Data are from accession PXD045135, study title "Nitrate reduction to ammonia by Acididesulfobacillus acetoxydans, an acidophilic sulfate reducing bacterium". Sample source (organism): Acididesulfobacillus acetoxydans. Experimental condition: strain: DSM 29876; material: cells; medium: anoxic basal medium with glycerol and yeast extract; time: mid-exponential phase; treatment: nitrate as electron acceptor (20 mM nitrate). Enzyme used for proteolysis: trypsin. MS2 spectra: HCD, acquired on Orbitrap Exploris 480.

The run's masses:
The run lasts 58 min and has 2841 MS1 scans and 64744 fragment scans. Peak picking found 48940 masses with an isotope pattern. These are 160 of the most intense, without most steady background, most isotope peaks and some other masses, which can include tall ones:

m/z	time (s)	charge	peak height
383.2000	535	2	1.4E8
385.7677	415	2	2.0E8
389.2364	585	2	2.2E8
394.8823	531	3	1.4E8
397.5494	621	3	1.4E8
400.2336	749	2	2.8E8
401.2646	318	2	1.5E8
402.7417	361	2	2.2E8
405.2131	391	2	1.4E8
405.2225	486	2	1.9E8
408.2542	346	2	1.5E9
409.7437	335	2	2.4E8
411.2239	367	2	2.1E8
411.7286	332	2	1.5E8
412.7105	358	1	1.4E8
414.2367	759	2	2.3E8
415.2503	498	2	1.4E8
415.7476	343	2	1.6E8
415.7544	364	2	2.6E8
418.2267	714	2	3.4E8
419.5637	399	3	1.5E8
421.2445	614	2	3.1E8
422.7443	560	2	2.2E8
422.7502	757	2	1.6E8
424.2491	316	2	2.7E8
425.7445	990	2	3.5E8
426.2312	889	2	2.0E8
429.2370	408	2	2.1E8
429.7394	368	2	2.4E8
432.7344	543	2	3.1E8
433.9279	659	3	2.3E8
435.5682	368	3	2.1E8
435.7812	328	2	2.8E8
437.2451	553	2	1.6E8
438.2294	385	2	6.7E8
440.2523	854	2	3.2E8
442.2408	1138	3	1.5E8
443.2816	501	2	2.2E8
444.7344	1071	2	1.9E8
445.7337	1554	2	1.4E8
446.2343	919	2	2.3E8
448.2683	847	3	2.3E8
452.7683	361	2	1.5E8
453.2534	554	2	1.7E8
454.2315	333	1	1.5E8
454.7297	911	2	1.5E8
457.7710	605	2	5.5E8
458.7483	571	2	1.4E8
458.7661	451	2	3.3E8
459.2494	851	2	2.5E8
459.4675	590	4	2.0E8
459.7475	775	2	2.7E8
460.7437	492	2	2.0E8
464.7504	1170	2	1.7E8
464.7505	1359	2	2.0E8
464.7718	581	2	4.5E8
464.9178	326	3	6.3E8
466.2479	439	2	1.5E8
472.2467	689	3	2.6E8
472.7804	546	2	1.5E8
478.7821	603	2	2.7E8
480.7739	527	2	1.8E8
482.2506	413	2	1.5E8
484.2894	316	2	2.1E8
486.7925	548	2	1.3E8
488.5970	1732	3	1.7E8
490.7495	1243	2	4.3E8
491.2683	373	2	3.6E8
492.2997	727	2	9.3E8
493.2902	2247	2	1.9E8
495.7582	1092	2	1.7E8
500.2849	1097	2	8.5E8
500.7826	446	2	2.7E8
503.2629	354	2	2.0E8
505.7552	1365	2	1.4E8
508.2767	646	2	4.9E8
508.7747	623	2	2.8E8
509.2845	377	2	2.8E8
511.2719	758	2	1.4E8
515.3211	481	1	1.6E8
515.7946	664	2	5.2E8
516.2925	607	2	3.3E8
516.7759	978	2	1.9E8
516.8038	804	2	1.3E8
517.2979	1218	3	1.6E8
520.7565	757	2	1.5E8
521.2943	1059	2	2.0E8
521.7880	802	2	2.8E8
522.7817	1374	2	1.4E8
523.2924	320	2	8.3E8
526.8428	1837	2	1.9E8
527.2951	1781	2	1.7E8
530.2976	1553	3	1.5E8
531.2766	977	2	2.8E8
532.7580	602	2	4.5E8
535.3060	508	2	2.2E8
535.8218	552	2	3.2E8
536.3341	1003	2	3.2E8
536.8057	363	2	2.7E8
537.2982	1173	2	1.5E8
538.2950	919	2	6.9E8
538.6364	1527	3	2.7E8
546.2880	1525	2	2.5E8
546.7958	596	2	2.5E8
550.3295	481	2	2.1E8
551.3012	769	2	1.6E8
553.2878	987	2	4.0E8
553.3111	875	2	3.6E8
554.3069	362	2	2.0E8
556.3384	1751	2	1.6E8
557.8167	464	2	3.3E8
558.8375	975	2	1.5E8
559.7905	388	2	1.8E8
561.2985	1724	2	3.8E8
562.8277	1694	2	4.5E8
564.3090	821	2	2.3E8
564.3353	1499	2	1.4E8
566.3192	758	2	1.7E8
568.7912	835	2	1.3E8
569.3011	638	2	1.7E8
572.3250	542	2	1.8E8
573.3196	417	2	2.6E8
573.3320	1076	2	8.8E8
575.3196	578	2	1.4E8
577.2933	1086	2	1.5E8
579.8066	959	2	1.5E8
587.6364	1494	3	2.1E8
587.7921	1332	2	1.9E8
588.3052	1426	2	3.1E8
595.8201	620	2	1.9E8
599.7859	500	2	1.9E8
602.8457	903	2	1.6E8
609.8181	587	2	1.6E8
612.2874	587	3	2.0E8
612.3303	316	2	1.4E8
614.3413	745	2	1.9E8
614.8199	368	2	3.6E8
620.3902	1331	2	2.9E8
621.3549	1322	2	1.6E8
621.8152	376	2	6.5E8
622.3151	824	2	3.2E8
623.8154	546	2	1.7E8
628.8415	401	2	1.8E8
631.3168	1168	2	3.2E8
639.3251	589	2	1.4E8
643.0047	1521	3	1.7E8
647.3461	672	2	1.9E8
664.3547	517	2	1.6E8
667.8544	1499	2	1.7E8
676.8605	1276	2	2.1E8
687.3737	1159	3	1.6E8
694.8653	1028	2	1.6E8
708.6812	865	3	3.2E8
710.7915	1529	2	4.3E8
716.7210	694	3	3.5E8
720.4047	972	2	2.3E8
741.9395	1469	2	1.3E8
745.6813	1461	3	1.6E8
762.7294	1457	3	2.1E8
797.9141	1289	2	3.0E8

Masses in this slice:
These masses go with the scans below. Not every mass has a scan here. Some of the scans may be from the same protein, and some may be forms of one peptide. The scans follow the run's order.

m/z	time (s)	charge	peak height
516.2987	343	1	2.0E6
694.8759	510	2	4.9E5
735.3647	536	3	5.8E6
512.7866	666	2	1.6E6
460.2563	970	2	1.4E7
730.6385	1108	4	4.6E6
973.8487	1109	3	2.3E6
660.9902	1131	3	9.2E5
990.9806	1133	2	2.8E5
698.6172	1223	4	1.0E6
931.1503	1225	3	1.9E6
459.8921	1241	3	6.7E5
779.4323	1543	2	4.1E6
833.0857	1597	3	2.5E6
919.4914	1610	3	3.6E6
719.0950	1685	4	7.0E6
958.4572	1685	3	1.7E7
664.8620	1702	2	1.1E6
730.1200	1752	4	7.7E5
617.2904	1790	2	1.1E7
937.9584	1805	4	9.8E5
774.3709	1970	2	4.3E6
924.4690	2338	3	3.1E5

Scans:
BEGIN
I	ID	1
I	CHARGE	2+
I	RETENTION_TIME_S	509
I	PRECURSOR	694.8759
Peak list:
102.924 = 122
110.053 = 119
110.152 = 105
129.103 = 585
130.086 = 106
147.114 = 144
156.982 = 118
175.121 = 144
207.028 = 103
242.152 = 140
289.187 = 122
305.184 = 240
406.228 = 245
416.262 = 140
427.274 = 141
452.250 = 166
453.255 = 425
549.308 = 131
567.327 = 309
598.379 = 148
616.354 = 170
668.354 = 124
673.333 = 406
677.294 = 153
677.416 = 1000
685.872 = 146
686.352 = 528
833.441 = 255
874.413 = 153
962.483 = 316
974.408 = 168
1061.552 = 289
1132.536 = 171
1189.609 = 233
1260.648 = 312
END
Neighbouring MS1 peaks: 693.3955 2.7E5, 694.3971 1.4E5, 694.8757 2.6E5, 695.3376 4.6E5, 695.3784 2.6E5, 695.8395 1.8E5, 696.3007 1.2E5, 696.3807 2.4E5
Candidates:
  KAQVEQDALTSAK (confidence 0.99)
Source protein: peptidylprolyl isomerase (DEACI_0531, A0A8S0XV02)
Marked peaks: y1-H2O 129.103, p-NH3++ 686.352, y9 962.483, y12 1260.648, y10 1061.552, y8 833.441, y4 406.228, y3 305.184, y11 1189.609, p-H2O++ 685.872, y1 147.114, b4 427.274, y1-NH3 130.086

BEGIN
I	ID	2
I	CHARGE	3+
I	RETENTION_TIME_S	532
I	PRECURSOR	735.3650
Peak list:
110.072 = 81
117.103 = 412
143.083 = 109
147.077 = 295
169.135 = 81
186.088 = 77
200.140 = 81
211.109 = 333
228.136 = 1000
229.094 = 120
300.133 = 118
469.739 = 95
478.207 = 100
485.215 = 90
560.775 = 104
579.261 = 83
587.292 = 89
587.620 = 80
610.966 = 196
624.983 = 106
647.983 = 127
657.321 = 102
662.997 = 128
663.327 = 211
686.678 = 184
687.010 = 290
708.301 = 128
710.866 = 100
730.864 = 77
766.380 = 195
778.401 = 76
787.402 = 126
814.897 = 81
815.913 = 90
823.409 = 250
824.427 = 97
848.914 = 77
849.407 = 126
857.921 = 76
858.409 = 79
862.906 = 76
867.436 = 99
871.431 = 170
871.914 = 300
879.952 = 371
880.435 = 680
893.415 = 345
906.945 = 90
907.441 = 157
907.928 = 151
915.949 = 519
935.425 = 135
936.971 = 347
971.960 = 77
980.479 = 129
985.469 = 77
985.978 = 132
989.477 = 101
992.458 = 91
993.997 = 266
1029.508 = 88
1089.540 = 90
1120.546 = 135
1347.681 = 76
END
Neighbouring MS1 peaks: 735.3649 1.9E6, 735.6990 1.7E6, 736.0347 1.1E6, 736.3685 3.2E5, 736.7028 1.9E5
Candidates:
  VQPDHQTEGKPVGSIGQNNAAG (confidence 0.99)
Source protein: DUF1440 domain-containing protein (DEACI_0773, A0A8S0W899)
Marked peaks: b2 228.136, b17++ 879.952, b18++ 936.971, b2-NH3 211.109, y2 147.077, b19++ 993.997, b17-NH3++ 871.431, b10 1120.546, b8 935.425, b19-NH3++ M+1 985.978, y20-NH3++ 980.479, PDHQTE internal 708.301, b15++ 787.402, GQN internal 300.133, b10++ 560.775, QPDH internal 478.207, b9 992.458, b16++ 815.913, b20++ 1029.508, Imm-H 110.072, a2 200.140, b19-NH3++ 985.469, b14++ 730.864, b15-H2O++ 778.401

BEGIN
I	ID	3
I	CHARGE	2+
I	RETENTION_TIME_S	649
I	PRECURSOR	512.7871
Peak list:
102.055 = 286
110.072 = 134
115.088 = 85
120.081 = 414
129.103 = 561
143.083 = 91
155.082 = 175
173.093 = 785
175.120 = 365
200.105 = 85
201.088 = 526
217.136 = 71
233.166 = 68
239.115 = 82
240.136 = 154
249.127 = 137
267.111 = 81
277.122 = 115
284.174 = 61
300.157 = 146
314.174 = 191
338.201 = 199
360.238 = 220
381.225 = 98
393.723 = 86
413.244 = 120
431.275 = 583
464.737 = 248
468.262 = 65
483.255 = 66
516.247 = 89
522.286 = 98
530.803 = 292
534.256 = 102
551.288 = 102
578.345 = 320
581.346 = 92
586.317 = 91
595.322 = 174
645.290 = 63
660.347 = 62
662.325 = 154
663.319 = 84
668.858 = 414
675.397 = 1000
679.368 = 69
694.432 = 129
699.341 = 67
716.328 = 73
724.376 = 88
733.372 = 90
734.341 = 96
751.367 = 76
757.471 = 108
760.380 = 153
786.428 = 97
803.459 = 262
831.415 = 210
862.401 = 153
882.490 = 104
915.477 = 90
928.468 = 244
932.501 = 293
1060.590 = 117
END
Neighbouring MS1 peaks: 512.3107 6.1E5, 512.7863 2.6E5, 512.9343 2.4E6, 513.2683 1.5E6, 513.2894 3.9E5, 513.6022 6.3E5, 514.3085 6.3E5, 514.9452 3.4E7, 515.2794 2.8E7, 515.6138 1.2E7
Candidates:
  AAGMLISPHK (confidence 0.90)
Source protein: DUF1440 domain-containing protein (DEACI_0773, A0A8S0W899)
Marked peaks: y1-H2O 129.103, Imm-H 110.072, y6 694.432, y7++ 413.244, y8 882.490, y3 381.225, y5 581.346, b2 143.083, a2 115.088, b3 200.105, y4 468.262, y2 284.174
Probable second peptide in the scan: AEFEKEQPFAGKR, charge 3, m/z 512.93; its peaks: y1 175.120, b2 201.088, y3 360.238, y4 431.275, y5 578.345, y6 675.397, b6 734.341, y7 803.459, b7 862.401, y8 932.501

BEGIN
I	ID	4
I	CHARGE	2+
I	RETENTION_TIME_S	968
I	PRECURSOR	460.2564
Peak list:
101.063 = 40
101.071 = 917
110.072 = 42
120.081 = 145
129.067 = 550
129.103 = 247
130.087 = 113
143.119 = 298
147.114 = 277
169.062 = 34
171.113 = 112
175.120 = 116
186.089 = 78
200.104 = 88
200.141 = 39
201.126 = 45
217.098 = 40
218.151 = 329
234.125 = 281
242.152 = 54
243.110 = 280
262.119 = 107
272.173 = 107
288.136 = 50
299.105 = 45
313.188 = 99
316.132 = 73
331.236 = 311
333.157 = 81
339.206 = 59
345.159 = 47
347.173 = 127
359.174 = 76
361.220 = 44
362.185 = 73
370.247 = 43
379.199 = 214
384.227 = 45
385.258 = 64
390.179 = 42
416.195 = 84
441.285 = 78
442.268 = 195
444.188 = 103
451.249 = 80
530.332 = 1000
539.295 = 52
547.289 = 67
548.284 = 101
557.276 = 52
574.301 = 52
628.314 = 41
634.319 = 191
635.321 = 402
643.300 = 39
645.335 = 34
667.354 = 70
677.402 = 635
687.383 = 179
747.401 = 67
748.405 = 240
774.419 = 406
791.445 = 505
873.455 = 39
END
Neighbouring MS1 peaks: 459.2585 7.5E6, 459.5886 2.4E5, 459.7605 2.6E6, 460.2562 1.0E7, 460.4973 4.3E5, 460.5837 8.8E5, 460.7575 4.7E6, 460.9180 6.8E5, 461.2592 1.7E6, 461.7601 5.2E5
Candidates:
  GANFAQLAK (confidence 0.99)
Source protein: peptidylprolyl isomerase (DEACI_0531, A0A8S0XV02)
Marked peaks: y5 530.332, a2 101.071, y6 677.402, b2 129.067, y7 791.445, y7-NH3 774.419, y2 218.151, y3 331.236, NF-CO internal 234.125, b3 243.110, y1 147.114, y1-H2O 129.103, y4-NH3 442.268, Imm-F 120.081, FAQ internal 347.173, y1-NH3 130.087, NF internal 262.119, b5-NH3 444.188, AQL internal 313.188, AQ internal 200.104, ANF internal 333.157, p-H2O++ 451.249, AN internal 186.089, y4-H2O 441.285, a4 362.185, y6++ 339.206, QL internal 242.152, AQLA internal 384.227, y2-NH3 201.126, b4 390.179, y2-H2O 200.141
Probable second peptide in the scan: GILSADSVR, charge 2, m/z 459.26; its peaks: b2 171.113, y1 175.120, y3 361.220, y5 547.289, y6 634.319, y7 747.401

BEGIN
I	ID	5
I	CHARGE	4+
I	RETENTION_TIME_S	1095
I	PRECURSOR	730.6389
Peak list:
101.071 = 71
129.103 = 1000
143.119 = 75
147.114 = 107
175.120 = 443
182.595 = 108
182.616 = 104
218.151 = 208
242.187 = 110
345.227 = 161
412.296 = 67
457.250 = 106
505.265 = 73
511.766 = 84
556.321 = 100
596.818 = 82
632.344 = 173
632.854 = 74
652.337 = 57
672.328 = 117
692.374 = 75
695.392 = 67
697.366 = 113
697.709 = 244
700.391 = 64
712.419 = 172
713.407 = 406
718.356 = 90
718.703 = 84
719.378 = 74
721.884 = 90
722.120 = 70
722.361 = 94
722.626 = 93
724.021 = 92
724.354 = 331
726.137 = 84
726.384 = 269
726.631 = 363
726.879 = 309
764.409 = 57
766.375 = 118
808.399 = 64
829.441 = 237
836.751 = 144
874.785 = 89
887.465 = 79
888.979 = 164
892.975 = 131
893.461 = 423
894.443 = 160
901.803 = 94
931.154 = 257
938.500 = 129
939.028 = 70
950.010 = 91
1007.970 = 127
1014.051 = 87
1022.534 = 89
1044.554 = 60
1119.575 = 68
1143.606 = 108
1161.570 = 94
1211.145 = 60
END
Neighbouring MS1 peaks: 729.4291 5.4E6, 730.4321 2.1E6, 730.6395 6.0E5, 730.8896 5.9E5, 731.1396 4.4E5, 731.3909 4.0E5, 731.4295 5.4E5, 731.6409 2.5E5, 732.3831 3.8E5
Candidates:
  KLGLSTNDSQVKQQEAGLKQNFGTEAK (confidence 0.99)
Source protein: peptidylprolyl isomerase (DEACI_0531, A0A8S0XV02)
Marked peaks: y1-H2O 129.103, y25+++ 893.461, p-NH3++++ M+1 726.631, p-NH3++++ M+2 726.879, p-NH3++++ 726.384, y26+++ 931.154, y19+++ 697.709, b8 829.441, y2 218.151, y12++ 632.344, y16++ 888.979, y8 894.443, y23+++ 836.751, b17++ 892.975, y17++ 938.500, y7 766.375, b2 242.187, b11 1143.606, y1 147.114, y9 1022.534, p-H2O++++ 726.137, y9++ 511.766, y11++ 596.818, y5 505.265, Imm-Q 101.071, b4 412.296, b13++ 700.391, b10 1044.554, y6 652.337, b14++ 764.409

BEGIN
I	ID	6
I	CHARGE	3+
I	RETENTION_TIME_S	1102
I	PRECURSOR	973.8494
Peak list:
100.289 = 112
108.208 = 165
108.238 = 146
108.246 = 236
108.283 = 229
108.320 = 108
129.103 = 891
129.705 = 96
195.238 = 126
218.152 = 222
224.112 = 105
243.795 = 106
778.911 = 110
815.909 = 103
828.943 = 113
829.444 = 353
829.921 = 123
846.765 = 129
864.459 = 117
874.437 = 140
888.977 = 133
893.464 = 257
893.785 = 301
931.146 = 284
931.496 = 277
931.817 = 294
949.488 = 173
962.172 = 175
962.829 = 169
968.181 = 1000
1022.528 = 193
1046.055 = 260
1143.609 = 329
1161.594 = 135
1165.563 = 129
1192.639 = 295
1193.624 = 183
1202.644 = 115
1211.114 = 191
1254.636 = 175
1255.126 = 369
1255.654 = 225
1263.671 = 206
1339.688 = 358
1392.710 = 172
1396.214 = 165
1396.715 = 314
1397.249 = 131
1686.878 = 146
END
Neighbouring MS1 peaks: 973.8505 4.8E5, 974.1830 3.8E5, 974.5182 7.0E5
Same neutral mass as scan 5, in a different charge state and at about the same time. Recurring here: that scan's b8, b11, y2, y9, y16++, y25+++ and y26+++.
Candidates:
  KLGLSTNDSQVKQQEAGLKQNFGTEAK (confidence 0.90)
Source protein: peptidylprolyl isomerase (DEACI_0531, A0A8S0XV02)
Marked peaks: p-NH3+++ 968.181, y1-H2O 129.103, y25++ 1339.688, b8 829.444, b11 1143.609, y26++ M+1 1396.715, y11 1192.639, y26+++ 931.146, y19++ 1046.055, y25+++ 893.464, y2 218.152, y12 1263.671, y9 1022.528, y22++ 1211.114, y23++ 1254.636, b18++ 949.488, y13 1392.710, y26++ 1396.214, y16++ 888.977, b16++ 864.459, b15++ 828.943, y15-H2O++ 815.909

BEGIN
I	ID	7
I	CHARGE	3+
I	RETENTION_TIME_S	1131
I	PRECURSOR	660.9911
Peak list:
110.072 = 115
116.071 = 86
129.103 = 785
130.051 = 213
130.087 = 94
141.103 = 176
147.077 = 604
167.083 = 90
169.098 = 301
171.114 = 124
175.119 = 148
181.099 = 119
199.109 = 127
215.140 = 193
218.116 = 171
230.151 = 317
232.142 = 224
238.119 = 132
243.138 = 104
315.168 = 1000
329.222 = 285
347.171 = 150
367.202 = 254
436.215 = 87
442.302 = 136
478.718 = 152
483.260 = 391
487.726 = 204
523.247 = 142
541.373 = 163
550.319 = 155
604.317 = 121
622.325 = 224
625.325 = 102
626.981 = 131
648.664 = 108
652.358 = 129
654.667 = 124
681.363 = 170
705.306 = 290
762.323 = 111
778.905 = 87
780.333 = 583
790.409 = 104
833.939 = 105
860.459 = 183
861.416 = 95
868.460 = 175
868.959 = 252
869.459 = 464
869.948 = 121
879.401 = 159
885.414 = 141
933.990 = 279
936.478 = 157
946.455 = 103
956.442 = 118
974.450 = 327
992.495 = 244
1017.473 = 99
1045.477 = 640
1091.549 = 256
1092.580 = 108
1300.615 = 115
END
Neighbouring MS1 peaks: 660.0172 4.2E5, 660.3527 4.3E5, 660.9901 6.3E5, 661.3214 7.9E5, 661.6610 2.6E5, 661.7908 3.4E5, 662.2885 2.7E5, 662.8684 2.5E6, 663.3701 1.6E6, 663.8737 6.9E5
Candidates:
  YAHGFEPTAAPSAPTPAPAQ (confidence 0.90)
Source protein: peptidylprolyl isomerase (DEACI_0531, A0A8S0XV02)
Marked peaks: y3 315.168, b10 1045.477, y1 147.077, y5 483.260, b9 974.450, b6 705.306, APTP internal 367.202, y1-NH3 130.051, b9++ 487.726, y2 218.116, y7 681.363, y10 936.478, b9-H2O++ 478.718, b10++ 523.247, b9-H2O 956.442, b13 1300.615, Imm-H 110.072, a9 946.455

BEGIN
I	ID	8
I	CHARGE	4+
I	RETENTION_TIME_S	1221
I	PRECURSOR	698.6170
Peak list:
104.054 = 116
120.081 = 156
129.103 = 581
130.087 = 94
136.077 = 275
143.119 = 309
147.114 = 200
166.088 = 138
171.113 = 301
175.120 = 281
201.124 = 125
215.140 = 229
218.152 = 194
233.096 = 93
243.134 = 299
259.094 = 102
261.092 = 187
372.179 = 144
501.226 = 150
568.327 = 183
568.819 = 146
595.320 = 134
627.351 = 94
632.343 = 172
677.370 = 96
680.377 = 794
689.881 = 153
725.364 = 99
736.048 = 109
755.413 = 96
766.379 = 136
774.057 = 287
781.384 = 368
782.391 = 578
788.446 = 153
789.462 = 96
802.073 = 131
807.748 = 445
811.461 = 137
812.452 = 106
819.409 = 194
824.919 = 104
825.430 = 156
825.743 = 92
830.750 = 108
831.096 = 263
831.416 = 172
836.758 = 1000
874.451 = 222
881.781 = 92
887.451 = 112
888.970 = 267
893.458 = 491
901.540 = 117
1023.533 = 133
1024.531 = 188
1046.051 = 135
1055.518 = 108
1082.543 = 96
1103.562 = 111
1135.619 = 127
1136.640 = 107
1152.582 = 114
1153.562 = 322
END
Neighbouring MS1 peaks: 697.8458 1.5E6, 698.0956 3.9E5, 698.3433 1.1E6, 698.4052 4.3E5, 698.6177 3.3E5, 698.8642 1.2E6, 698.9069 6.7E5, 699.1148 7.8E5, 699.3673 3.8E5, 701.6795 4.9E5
Compared with scan 6, this peptide measures about 128.09 Da lighter. Shared peaks include scan 6's y2, y16++, y19++ and y25+++.
Candidates:
  LGLSTNDSQVKQQEAGLKQNFGTEAK (confidence 0.99)
Source protein: peptidylprolyl isomerase (DEACI_0531, A0A8S0XV02)
Marked peaks: y23+++ 836.758, y1-H2O 129.103, y25+++ 893.458, y22+++ 807.748, a2 143.119, b2 171.113, y21+++ 774.057, y16++ 888.970, y24+++ 874.451, y1 147.114, y2 218.152, y12++ 632.343, Imm-F 120.081, y7 766.379, y19++ 1046.051, y10 1135.619, y2-NH3 201.124, y20++ 1103.562, y20+++ 736.048, y15++ 824.919, y1-NH3 130.087

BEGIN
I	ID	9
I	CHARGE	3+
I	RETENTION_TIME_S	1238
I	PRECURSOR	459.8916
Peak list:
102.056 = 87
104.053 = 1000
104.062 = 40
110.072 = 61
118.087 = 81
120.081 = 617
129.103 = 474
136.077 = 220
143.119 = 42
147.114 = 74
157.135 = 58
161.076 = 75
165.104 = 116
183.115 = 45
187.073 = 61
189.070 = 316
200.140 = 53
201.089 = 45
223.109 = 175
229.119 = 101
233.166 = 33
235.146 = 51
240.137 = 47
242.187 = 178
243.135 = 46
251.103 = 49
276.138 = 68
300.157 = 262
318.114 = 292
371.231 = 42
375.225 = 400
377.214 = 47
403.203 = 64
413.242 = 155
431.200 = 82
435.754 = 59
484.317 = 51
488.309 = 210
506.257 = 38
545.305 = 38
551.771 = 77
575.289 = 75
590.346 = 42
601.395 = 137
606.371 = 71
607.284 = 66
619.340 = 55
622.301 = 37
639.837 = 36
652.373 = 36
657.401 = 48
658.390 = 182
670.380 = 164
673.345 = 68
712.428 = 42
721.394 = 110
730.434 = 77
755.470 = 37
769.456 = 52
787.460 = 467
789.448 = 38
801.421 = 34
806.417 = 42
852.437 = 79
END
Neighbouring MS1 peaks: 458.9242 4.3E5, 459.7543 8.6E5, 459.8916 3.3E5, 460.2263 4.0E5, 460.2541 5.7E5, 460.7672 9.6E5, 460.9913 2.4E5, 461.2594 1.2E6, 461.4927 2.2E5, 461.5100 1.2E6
Candidates:
  FQSYMDALM[+15.9949]KK (confidence 0.95)
Source protein: peptidylprolyl isomerase (DEACI_0531, A0A8S0XV02)
Marked peaks: Imm-M 104.053, Imm-F 120.081, y1-H2O 129.103, DAL internal 300.157, Imm-Y 136.077, y6 721.394, y7 852.437, y9++ 551.771, y1 147.114, y5 606.371, b2 276.138, b10-H2O++ 607.284, y6-CH4SO 657.401
Probable second peptide in the scan: MGEIIKEV, charge 2, m/z 459.75; its peaks: y1 118.087, b2 189.070, b3 318.114, y3 375.225, b4 431.200, y4 488.309, y5 601.395, y7 787.460, b7 801.421

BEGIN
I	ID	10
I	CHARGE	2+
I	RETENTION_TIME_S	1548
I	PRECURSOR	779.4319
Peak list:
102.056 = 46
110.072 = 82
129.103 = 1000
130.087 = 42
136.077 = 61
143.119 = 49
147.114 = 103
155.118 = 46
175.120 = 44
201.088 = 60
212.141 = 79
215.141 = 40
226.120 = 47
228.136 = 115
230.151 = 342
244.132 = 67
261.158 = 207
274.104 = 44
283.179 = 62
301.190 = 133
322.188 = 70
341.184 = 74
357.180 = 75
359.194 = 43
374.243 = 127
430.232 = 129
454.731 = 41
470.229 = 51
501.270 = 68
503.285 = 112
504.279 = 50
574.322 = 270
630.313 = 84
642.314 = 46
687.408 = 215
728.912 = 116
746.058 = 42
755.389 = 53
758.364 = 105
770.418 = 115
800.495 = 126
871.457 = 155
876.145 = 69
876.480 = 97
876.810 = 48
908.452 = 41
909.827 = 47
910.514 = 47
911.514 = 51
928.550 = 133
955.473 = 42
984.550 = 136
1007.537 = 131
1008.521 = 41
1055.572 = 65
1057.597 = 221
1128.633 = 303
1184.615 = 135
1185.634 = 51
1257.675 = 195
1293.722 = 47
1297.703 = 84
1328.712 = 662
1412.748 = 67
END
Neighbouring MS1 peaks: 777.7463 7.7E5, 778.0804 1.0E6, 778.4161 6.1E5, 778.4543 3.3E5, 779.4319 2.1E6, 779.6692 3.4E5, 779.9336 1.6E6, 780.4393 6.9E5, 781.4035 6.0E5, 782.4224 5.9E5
Candidates:
  TKAEAEQIIAELNK (confidence 0.99)
Source protein: peptidylprolyl isomerase (DEACI_0531, A0A8S0XV02)
Marked peaks: y1-H2O 129.103, y12 1328.712, b2 230.151, y10 1128.633, y5 574.322, y9 1057.597, y6 687.408, y2 261.158, y11 1257.675, b8 871.457, b9 984.550, b11 1184.615, b3 301.190, y8 928.550, b4 430.232, y3 374.243, y7 800.495, y13++ 728.912, p-H2O++ 770.418, LN internal 228.136, y4 503.285, b7 758.364, y1 147.114, b12 1297.703, b6 630.313, b2-H2O 212.141, ELN internal 357.180, b5 501.270, y2-NH3 244.132, b10 1055.572, b3-H2O 283.179, AE internal 201.088, y8-NH3 911.514, Imm-E 102.056, y1-NH3 130.087

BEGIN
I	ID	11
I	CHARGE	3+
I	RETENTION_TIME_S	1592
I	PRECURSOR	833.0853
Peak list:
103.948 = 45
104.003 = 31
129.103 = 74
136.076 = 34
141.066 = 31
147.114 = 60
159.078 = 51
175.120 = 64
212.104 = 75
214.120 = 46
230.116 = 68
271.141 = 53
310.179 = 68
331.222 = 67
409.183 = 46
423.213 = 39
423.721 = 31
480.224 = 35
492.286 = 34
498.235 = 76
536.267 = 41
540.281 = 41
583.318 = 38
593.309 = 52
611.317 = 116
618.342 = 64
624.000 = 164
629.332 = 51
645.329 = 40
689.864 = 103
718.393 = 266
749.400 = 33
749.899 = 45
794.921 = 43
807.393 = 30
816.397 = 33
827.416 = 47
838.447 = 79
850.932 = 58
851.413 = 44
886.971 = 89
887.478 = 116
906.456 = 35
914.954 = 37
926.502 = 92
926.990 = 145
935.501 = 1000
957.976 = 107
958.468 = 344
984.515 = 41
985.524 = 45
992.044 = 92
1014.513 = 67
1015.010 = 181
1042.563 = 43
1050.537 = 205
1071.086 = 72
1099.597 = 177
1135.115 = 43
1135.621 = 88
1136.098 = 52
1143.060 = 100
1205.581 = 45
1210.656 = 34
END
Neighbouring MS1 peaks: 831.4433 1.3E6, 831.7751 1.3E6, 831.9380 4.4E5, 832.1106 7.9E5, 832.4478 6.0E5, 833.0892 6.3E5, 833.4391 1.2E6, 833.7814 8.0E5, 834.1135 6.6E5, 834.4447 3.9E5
Candidates:
  VNGQAISQSDFDQRVAASEALYK (confidence 0.90)
Source protein: peptidylprolyl isomerase (DEACI_0531, A0A8S0XV02)
Marked peaks: y17++ 957.976, y1-H2O 129.103, y2 310.179, y18++ 1014.513, y11++ 618.342, y1 147.114, b3 271.141, p-NH3+++ 827.416, b2 214.120, y13++ M+1 749.899, b6 583.318, Imm-Y 136.076, y13++ 749.400

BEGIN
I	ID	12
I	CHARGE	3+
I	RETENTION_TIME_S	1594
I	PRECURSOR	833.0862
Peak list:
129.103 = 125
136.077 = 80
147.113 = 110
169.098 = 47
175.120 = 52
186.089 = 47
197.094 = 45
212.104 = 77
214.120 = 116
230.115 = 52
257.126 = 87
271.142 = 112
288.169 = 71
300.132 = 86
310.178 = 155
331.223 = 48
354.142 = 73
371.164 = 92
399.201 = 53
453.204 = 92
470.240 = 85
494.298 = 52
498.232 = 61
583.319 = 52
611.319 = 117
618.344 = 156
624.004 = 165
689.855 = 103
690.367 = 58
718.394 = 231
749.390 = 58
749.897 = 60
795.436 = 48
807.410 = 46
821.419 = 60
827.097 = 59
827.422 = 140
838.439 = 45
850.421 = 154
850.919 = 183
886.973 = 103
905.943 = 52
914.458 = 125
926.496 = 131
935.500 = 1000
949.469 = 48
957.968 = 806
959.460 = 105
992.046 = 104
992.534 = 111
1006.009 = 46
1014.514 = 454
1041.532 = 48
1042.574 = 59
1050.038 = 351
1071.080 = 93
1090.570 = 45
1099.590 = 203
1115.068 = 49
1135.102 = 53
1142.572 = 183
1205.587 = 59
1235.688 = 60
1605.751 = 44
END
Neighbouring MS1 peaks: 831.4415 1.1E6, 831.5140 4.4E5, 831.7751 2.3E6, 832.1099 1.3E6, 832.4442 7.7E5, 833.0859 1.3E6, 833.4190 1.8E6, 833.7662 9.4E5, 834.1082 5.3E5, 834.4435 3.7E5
Same precursor as scan 11 and at about the same time. The peaks in common include that scan's b3, b6, y1, y2, y11++, y13++, y17++ and y18++.
Candidates:
  VNGQAISQSDFDQRVAASEALYK (confidence 0.99)
Source protein: peptidylprolyl isomerase (DEACI_0531, A0A8S0XV02)
Marked peaks: y17++ 957.968, y18++ 1014.514, y19++ 1050.038, y15++ M+1 850.919, y21++ 1142.572, y11++ 618.344, y2 310.178, y15++ 850.421, p-NH3+++ 827.422, y1-H2O 129.103, y16++ 914.458, b2 214.120, b3 271.142, y1 147.113, GQA internal 257.126, NGQ internal 300.132, b5 470.240, Imm-Y 136.077, AAS-H2O internal 212.104, y13++ M+1 749.897, y11 1235.688, y13++ 749.390, b4 399.201, y4 494.298, y16-NH3++ 905.943, b6 583.319, AAS internal 230.115, y17-NH3++ 949.469, y19-NH3++ 1041.532, GQ internal 186.089, y18-NH3++ 1006.009, b2-NH3 197.094

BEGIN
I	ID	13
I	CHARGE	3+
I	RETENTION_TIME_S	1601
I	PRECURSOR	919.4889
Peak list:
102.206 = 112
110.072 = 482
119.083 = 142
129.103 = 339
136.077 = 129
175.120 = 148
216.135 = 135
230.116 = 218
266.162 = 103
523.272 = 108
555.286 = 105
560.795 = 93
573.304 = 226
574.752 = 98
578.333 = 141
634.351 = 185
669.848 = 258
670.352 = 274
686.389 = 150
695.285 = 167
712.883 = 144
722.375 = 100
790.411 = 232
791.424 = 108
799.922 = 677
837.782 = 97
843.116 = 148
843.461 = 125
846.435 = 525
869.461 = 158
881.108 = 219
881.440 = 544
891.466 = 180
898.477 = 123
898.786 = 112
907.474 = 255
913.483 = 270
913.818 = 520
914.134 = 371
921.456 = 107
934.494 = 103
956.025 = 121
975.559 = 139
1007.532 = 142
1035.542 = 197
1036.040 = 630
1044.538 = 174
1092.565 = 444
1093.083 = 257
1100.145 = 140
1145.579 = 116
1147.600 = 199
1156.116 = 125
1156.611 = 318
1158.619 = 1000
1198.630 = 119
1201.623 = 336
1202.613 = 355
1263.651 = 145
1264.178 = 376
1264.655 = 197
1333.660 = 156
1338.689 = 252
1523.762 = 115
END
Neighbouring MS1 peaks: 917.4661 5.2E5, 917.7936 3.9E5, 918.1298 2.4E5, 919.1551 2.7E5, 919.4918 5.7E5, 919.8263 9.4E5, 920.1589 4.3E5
Candidates:
  SSYGYHIILVEAHKPAVTPDFNAVK (confidence 0.90)
Source protein: peptidylprolyl isomerase (DEACI_0531, A0A8S0XV02)
Marked peaks: y11 1158.619, b14++ 799.922, p-NH3+++ 913.818, Imm-H 110.072, y1-H2O 129.103, p-H2O+++ 913.483, y7 790.411, y8 891.466, y10-NH3 1044.538, b6 695.285, y5 578.333, y4++ 216.135, Imm-Y 136.077, b14-NH3++ 791.424, b8 921.456
Probable second peptide in the scan: TQSKQLGFETIALHGGQIPDSATLSR, charge 3, m/z 919.16; its peaks: y1 175.120, b2 230.116, b5 573.304, y6 634.351, b6 686.389, y8 846.435, y12 1201.623, y13 1338.689

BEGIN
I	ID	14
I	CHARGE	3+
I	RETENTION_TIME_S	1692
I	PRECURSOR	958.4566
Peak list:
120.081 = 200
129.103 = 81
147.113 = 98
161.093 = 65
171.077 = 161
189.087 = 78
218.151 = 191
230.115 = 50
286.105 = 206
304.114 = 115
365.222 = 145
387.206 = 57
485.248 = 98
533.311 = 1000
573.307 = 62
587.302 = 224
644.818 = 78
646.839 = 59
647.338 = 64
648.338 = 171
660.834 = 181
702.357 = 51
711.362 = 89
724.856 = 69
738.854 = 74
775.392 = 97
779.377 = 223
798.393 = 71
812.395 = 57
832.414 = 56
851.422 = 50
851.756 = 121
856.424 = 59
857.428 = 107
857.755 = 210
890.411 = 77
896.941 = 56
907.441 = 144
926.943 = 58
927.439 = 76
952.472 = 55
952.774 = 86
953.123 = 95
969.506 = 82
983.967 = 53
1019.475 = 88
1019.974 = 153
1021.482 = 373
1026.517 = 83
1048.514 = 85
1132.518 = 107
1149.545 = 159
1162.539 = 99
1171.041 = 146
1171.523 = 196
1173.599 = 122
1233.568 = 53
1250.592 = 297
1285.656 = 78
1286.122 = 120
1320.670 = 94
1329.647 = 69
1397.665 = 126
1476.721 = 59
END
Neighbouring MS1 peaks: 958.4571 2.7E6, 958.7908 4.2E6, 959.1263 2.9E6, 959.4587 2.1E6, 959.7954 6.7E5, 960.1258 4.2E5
Candidates:
  STDPGSKDKGGELGFFTQNQMDPAFAK (confidence 0.99)
Source protein: peptidylprolyl isomerase (DEACI_0531, A0A8S0XV02)
Marked peaks: y5 533.311, y9 1021.482, y11 1250.592, y7 779.377, b3-H2O 286.105, Imm-F 120.081, y2 218.151, y6 648.338, b2-H2O 171.077, y10 1149.545, b22++ 1171.041, y3 365.222, y8 907.441, y12 1397.665, b3 304.114, y10-NH3 1132.518, y1 147.113, p-NH3+++ 952.774, y1-H2O 129.103, b2 189.087, y8-NH3 890.411, b18++ M+1 927.439, b15++ 738.854, b14 1329.647, a2 161.093, b15 1476.721, b18++ 926.943, b16++ 812.395, PAFA internal 387.206, b19++ 983.967, y11-NH3 1233.568, TQ internal 230.115

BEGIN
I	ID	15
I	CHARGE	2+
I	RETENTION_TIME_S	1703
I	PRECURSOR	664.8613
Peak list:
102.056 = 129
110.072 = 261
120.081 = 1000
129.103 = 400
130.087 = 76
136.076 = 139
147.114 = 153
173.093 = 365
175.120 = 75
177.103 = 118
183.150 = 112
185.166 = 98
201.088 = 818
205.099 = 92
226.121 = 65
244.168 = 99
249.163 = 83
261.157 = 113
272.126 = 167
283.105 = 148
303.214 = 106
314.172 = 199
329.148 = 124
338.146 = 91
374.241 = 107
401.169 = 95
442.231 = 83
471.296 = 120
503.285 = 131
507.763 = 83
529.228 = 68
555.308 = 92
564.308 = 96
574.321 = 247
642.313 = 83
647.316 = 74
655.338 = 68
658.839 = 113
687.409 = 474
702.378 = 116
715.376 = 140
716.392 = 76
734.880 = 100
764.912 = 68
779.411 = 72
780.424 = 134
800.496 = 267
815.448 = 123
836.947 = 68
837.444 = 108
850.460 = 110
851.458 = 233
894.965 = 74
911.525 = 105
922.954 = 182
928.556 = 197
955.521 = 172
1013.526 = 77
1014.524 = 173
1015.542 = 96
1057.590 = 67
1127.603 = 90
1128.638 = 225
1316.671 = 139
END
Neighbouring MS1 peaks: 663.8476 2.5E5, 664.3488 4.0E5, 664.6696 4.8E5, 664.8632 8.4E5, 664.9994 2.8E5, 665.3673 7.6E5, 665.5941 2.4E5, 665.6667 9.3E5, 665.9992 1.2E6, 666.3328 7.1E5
Relative to scan 10, the neutral mass is about 229.14 Da lighter. The peaks in common include scan 10's y3, y4, y5, y6, y7, y8, y9 and y10. Moved by the same mass: that scan's b4 to 201.088 (b2 here), b5 to 272.126 (b3 here), b6 to 401.169 (b4 here), b7 to 529.228 (b5 here), b8 to 642.313 (b6 here).
Candidates:
  AEAEQIIAELNK (confidence 0.99)
Source protein: peptidylprolyl isomerase (DEACI_0531, A0A8S0XV02)
Marked peaks: b2 201.088, y6 687.409, y1-H2O 129.103, a2 173.093, y7 800.496, y5 574.321, y10 1128.638, IAE internal 314.172, y8 928.556, b3 272.126, y1 147.114, y4 503.285, Imm-E 102.056, AEQ internal 329.148, y2 261.157, y3 374.241, y8-NH3 911.525, b4 401.169, AEQI internal 442.231, b6 642.313, y1-NH3 130.087, b5 529.228, y9 1057.590

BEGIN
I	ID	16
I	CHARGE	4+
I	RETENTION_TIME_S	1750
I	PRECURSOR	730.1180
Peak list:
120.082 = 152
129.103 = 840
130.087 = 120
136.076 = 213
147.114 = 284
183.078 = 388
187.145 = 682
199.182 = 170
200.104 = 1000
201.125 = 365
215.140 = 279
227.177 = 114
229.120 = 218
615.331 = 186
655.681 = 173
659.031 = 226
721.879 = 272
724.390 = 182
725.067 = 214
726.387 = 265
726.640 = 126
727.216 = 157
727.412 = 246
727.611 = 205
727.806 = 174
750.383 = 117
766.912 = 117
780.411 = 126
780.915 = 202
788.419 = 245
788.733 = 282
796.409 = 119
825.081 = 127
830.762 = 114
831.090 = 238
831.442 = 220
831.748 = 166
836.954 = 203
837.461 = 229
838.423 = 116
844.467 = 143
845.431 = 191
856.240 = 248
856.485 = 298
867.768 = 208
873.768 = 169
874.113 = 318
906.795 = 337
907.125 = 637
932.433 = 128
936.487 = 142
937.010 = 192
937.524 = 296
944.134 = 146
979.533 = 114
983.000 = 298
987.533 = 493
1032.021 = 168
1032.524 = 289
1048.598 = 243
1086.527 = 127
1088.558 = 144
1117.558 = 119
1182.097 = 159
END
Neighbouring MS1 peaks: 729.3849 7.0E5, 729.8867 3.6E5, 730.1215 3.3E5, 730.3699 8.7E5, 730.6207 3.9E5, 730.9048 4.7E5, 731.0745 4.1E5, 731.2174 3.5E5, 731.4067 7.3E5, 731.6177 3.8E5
Candidates:
  AQVEQDALTSAKDAKFQSYMDALMKK (confidence 0.90)
Source protein: peptidylprolyl isomerase (DEACI_0531, A0A8S0XV02)
Marked peaks: b2 200.104, y1-H2O 129.103, y24+++ M+1 907.125, b2-NH3 183.078, y24+++ 906.795, b19-H2O++ 1032.524, y1 147.114, y22+++ M+1 831.090, Imm-Y 136.076, y13++ 780.915, y23+++ 873.768, y18++ 1032.021, Imm-F 120.082, y19++ 1088.558, y9 1086.527, y1-NH3 130.087, y14++ 838.423, y22+++ 830.762

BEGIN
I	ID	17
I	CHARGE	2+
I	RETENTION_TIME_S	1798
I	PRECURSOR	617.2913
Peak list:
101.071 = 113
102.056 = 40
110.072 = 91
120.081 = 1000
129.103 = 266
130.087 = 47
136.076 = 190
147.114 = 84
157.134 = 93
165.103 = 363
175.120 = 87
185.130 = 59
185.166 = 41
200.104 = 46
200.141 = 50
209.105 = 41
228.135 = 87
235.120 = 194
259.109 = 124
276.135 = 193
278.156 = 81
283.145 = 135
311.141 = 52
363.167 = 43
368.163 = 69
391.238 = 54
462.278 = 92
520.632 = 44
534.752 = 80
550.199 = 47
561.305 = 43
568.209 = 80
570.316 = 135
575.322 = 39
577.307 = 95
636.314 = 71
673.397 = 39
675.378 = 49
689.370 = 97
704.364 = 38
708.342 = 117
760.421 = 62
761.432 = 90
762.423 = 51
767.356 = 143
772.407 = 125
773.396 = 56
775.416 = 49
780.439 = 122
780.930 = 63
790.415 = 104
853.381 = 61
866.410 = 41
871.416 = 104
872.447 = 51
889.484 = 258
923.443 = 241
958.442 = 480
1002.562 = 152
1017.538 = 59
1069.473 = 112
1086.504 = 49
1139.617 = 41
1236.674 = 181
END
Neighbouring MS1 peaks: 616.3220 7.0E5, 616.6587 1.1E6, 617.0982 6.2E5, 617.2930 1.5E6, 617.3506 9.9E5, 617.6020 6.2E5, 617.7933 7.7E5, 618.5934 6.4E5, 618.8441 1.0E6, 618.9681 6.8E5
Relative to scan 9, the neutral mass is about 144.08 Da lighter. Recurring here: that scan's b2 and y1. Shifted by that mass: scan 9's y5 to 462.278 (y4 here), y6 to 577.307 (y5 here), y7 to 708.342 (y6 here).
Candidates:
  FQSYMDALMK (confidence 0.99)
Source protein: peptidylprolyl isomerase (DEACI_0531, A0A8S0XV02)
Marked peaks: Imm-F 120.081, y8 958.442, y1-H2O 129.103, b2 276.135, Imm-Y 136.076, b2-NH3 259.109, y6 708.342, Imm-Q 101.071, y9-NH3 1069.473, y7 871.416, y5 577.307, AL-CO internal 157.134, y4 462.278, y1 147.114, y2 278.156, y9-H2O++ 534.752, y7-H2O 853.381, AL internal 185.130, y3 391.238, y9 1086.504, y1-NH3 130.087, b3 363.167
Probable second peptide in the scan: KGDFLGATVQVIPHITNEIKER, charge 4, m/z 617.10; its peaks: y1 175.120, b5 561.305, b7 689.370, b8 790.415, b9 889.484, y8 1002.562, b10 1017.538, y9 1139.617, y10 1236.674

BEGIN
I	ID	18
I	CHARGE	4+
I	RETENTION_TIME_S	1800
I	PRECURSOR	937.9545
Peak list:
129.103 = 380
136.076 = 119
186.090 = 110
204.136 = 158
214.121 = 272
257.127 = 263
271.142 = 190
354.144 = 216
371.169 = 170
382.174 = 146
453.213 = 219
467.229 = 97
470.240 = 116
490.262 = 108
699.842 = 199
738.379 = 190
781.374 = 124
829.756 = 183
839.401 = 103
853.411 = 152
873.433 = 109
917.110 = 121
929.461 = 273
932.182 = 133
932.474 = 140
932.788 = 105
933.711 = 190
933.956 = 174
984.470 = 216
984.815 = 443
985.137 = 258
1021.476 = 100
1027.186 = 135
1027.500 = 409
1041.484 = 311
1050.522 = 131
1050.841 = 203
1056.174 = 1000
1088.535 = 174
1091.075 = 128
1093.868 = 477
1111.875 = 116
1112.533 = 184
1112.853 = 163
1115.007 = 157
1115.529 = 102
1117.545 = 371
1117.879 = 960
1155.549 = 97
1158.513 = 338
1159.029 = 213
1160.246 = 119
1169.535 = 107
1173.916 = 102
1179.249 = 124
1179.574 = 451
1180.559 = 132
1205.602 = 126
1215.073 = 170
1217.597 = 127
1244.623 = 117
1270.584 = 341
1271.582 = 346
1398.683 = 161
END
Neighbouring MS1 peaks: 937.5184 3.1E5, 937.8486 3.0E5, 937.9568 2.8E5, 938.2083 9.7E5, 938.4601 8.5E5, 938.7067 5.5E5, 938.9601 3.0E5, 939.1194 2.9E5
Against scan 12, this peptide measures about 1251.55 Da heavier. Recurring here: that scan's b2, b3 and b5. Shifted by that mass: scan 12's y1 to 1398.683 (y13 here).
Candidates:
  VNGQAISQSDFDQRVAASEALYKTQGMDFTSAQGK (confidence 0.99)
Source protein: peptidylprolyl isomerase (DEACI_0531, A0A8S0XV02)
Marked peaks: y29+++ 1056.174, y31+++ M+1 1117.879, y30+++ 1093.868, y33+++ M+1 1179.574, y1-H2O 129.103, y31+++ 1117.545, y12 M+1 1271.582, y12 1270.584, y10 1041.484, b18-NH3++ 929.461, b2 214.121, GQA internal 257.127, b5-NH3 453.213, y27+++ 984.470, y13++ 699.842, b3 271.142, p-NH3++++ 933.711, y7 738.379, y23+++ 829.756, p-NH3++++ M+1 933.956, NGQA internal 371.169, y13 1398.683, y2 204.136, y8 853.411, b4-NH3 382.174, y14++ 781.374, y33+++ 1179.249, y25+++ 917.110, Imm-Y 136.076, y32+++ 1160.246, b5 470.240, GQ internal 186.090, y16++ 873.433, y5 490.262, y11 1169.535

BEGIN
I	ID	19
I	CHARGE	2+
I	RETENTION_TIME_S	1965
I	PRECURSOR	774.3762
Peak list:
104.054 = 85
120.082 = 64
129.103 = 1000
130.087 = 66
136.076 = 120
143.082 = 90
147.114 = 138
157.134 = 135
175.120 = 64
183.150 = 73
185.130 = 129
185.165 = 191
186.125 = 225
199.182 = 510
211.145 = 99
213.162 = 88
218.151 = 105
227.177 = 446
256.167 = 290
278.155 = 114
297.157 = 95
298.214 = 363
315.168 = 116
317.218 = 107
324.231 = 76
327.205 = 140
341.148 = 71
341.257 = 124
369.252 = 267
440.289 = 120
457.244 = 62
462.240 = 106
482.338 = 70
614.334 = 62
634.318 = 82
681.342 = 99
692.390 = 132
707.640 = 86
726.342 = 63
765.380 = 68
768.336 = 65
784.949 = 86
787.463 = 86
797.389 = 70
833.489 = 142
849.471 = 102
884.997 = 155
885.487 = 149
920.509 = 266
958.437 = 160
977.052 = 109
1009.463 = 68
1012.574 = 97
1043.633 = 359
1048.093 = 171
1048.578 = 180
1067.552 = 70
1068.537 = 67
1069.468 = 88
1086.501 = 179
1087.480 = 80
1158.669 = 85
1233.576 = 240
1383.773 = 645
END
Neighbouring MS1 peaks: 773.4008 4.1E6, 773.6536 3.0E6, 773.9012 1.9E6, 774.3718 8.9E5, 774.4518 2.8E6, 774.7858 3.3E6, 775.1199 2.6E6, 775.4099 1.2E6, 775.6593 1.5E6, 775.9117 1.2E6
Compared with scan 17, the neutral mass is about 314.17 Da heavier. Shared peaks include scan 17's y1, y2, y8 and y9.
Candidates:
  DAKFQSYMDALMK (confidence 0.90)
Source protein: peptidylprolyl isomerase (DEACI_0531, A0A8S0XV02)
Marked peaks: y1-H2O 129.103, y10 1233.576, y9 1086.501, y8 958.437, y1 147.114, Imm-Y 136.076, b3 315.168, y2 278.155, b4 462.240, y11++ 681.342, b3-H2O 297.157, y9-NH3 1069.468, Imm-M 104.054, y1-NH3 130.087, Imm-F 120.082
Probable second peptide in the scan: LLAALAAEGKPQDPLFQQIVAK, charge 3, m/z 774.45; its peaks: y2 218.151, b2 227.177, b3 298.214, y3 317.218, b4 369.252, b5 482.338, y7 833.489, y9 1043.633, y12 1383.773

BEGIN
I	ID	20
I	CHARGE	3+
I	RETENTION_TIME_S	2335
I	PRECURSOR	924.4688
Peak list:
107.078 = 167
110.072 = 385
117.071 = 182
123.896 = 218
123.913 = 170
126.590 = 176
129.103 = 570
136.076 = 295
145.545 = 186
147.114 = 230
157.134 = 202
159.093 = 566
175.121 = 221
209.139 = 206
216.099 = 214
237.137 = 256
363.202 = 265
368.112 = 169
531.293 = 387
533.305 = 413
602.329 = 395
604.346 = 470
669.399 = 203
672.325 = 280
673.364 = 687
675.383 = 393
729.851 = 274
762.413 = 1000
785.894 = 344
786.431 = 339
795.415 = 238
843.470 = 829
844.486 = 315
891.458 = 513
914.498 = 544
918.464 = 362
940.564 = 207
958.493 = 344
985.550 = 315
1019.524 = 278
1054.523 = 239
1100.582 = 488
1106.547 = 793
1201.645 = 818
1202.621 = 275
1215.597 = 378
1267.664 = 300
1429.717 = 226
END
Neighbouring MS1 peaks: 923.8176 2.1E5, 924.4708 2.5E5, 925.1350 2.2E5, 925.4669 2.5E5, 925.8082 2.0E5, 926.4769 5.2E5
Candidates:
  EGRPQGGIYWAQNLTDAAGLAAGLGER (confidence 0.99)
Source protein: Cobalt-precorrin 6A reductase (DEACI_2578, A0A8S0XXQ9)
Marked peaks: y9 843.470, y13 1201.645, y7 673.364, Imm-W 159.093, y10 914.498, y12 1100.582, y6 602.329, y5 531.293, b11 1215.597, p-H2O+++ 918.464, b9 958.493, b14++ 785.894, y11 985.550, Imm-Y 136.076, b12++ 672.325, b8 795.415, y1 175.121

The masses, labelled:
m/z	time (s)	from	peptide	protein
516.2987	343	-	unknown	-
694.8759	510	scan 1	KAQVEQDALTSAK	peptidylprolyl isomerase (A0A8S0XV02)
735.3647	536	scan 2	VQPDHQTEGKPVGSIGQNNAAG	DUF1440 domain-containing protein (A0A8S0W899)
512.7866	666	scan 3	AAGMLISPHK	DUF1440 domain-containing protein (A0A8S0W899)
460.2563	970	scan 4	GANFAQLAK	peptidylprolyl isomerase (A0A8S0XV02)
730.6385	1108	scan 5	KLGLSTNDSQVKQQEAGLKQNFGTEAK	peptidylprolyl isomerase (A0A8S0XV02)
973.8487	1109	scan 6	KLGLSTNDSQVKQQEAGLKQNFGTEAK	peptidylprolyl isomerase (A0A8S0XV02)
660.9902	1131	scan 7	YAHGFEPTAAPSAPTPAPAQ	peptidylprolyl isomerase (A0A8S0XV02)
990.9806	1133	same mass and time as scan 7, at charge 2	YAHGFEPTAAPSAPTPAPAQ	peptidylprolyl isomerase (A0A8S0XV02)
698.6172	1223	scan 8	LGLSTNDSQVKQQEAGLKQNFGTEAK	peptidylprolyl isomerase (A0A8S0XV02)
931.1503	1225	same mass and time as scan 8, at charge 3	LGLSTNDSQVKQQEAGLKQNFGTEAK	peptidylprolyl isomerase (A0A8S0XV02)
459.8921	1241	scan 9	FQSYMDALM[+15.9949]KK	peptidylprolyl isomerase (A0A8S0XV02)
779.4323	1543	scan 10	TKAEAEQIIAELNK	peptidylprolyl isomerase (A0A8S0XV02)
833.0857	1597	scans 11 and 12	VNGQAISQSDFDQRVAASEALYK	peptidylprolyl isomerase (A0A8S0XV02)
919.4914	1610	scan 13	SSYGYHIILVEAHKPAVTPDFNAVK	peptidylprolyl isomerase (A0A8S0XV02)
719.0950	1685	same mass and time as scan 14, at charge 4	STDPGSKDKGGELGFFTQNQMDPAFAK	peptidylprolyl isomerase (A0A8S0XV02)
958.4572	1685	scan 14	STDPGSKDKGGELGFFTQNQMDPAFAK	peptidylprolyl isomerase (A0A8S0XV02)
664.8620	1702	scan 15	AEAEQIIAELNK	peptidylprolyl isomerase (A0A8S0XV02)
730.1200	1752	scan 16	AQVEQDALTSAKDAKFQSYMDALMKK	peptidylprolyl isomerase (A0A8S0XV02)
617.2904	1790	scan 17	FQSYMDALMK	peptidylprolyl isomerase (A0A8S0XV02)
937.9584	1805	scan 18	VNGQAISQSDFDQRVAASEALYKTQGMDFTSAQGK	peptidylprolyl isomerase (A0A8S0XV02)
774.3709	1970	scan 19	DAKFQSYMDALMK	peptidylprolyl isomerase (A0A8S0XV02)
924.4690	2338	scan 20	EGRPQGGIYWAQNLTDAAGLAAGLGER	Cobalt-precorrin 6A reductase (A0A8S0XXQ9)

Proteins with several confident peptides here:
- Scans 1, 4, 5, 6, 7, 8, 9, 10, 11, 12, 13, 14, 15, 16, 17, 18 and 19: 15 peptides of peptidylprolyl isomerase (DEACI_0531, A0A8S0XV02). These scans cover residues 33-67, 93-119, 181-203, 206-232, 249-299 and 304-323 of its 323 residues.
- Scans 2 and 3: 2 peptides of DUF1440 domain-containing protein (DEACI_0773, A0A8S0W899). These scans cover residues 44-53 and 165-186 of its 186 residues.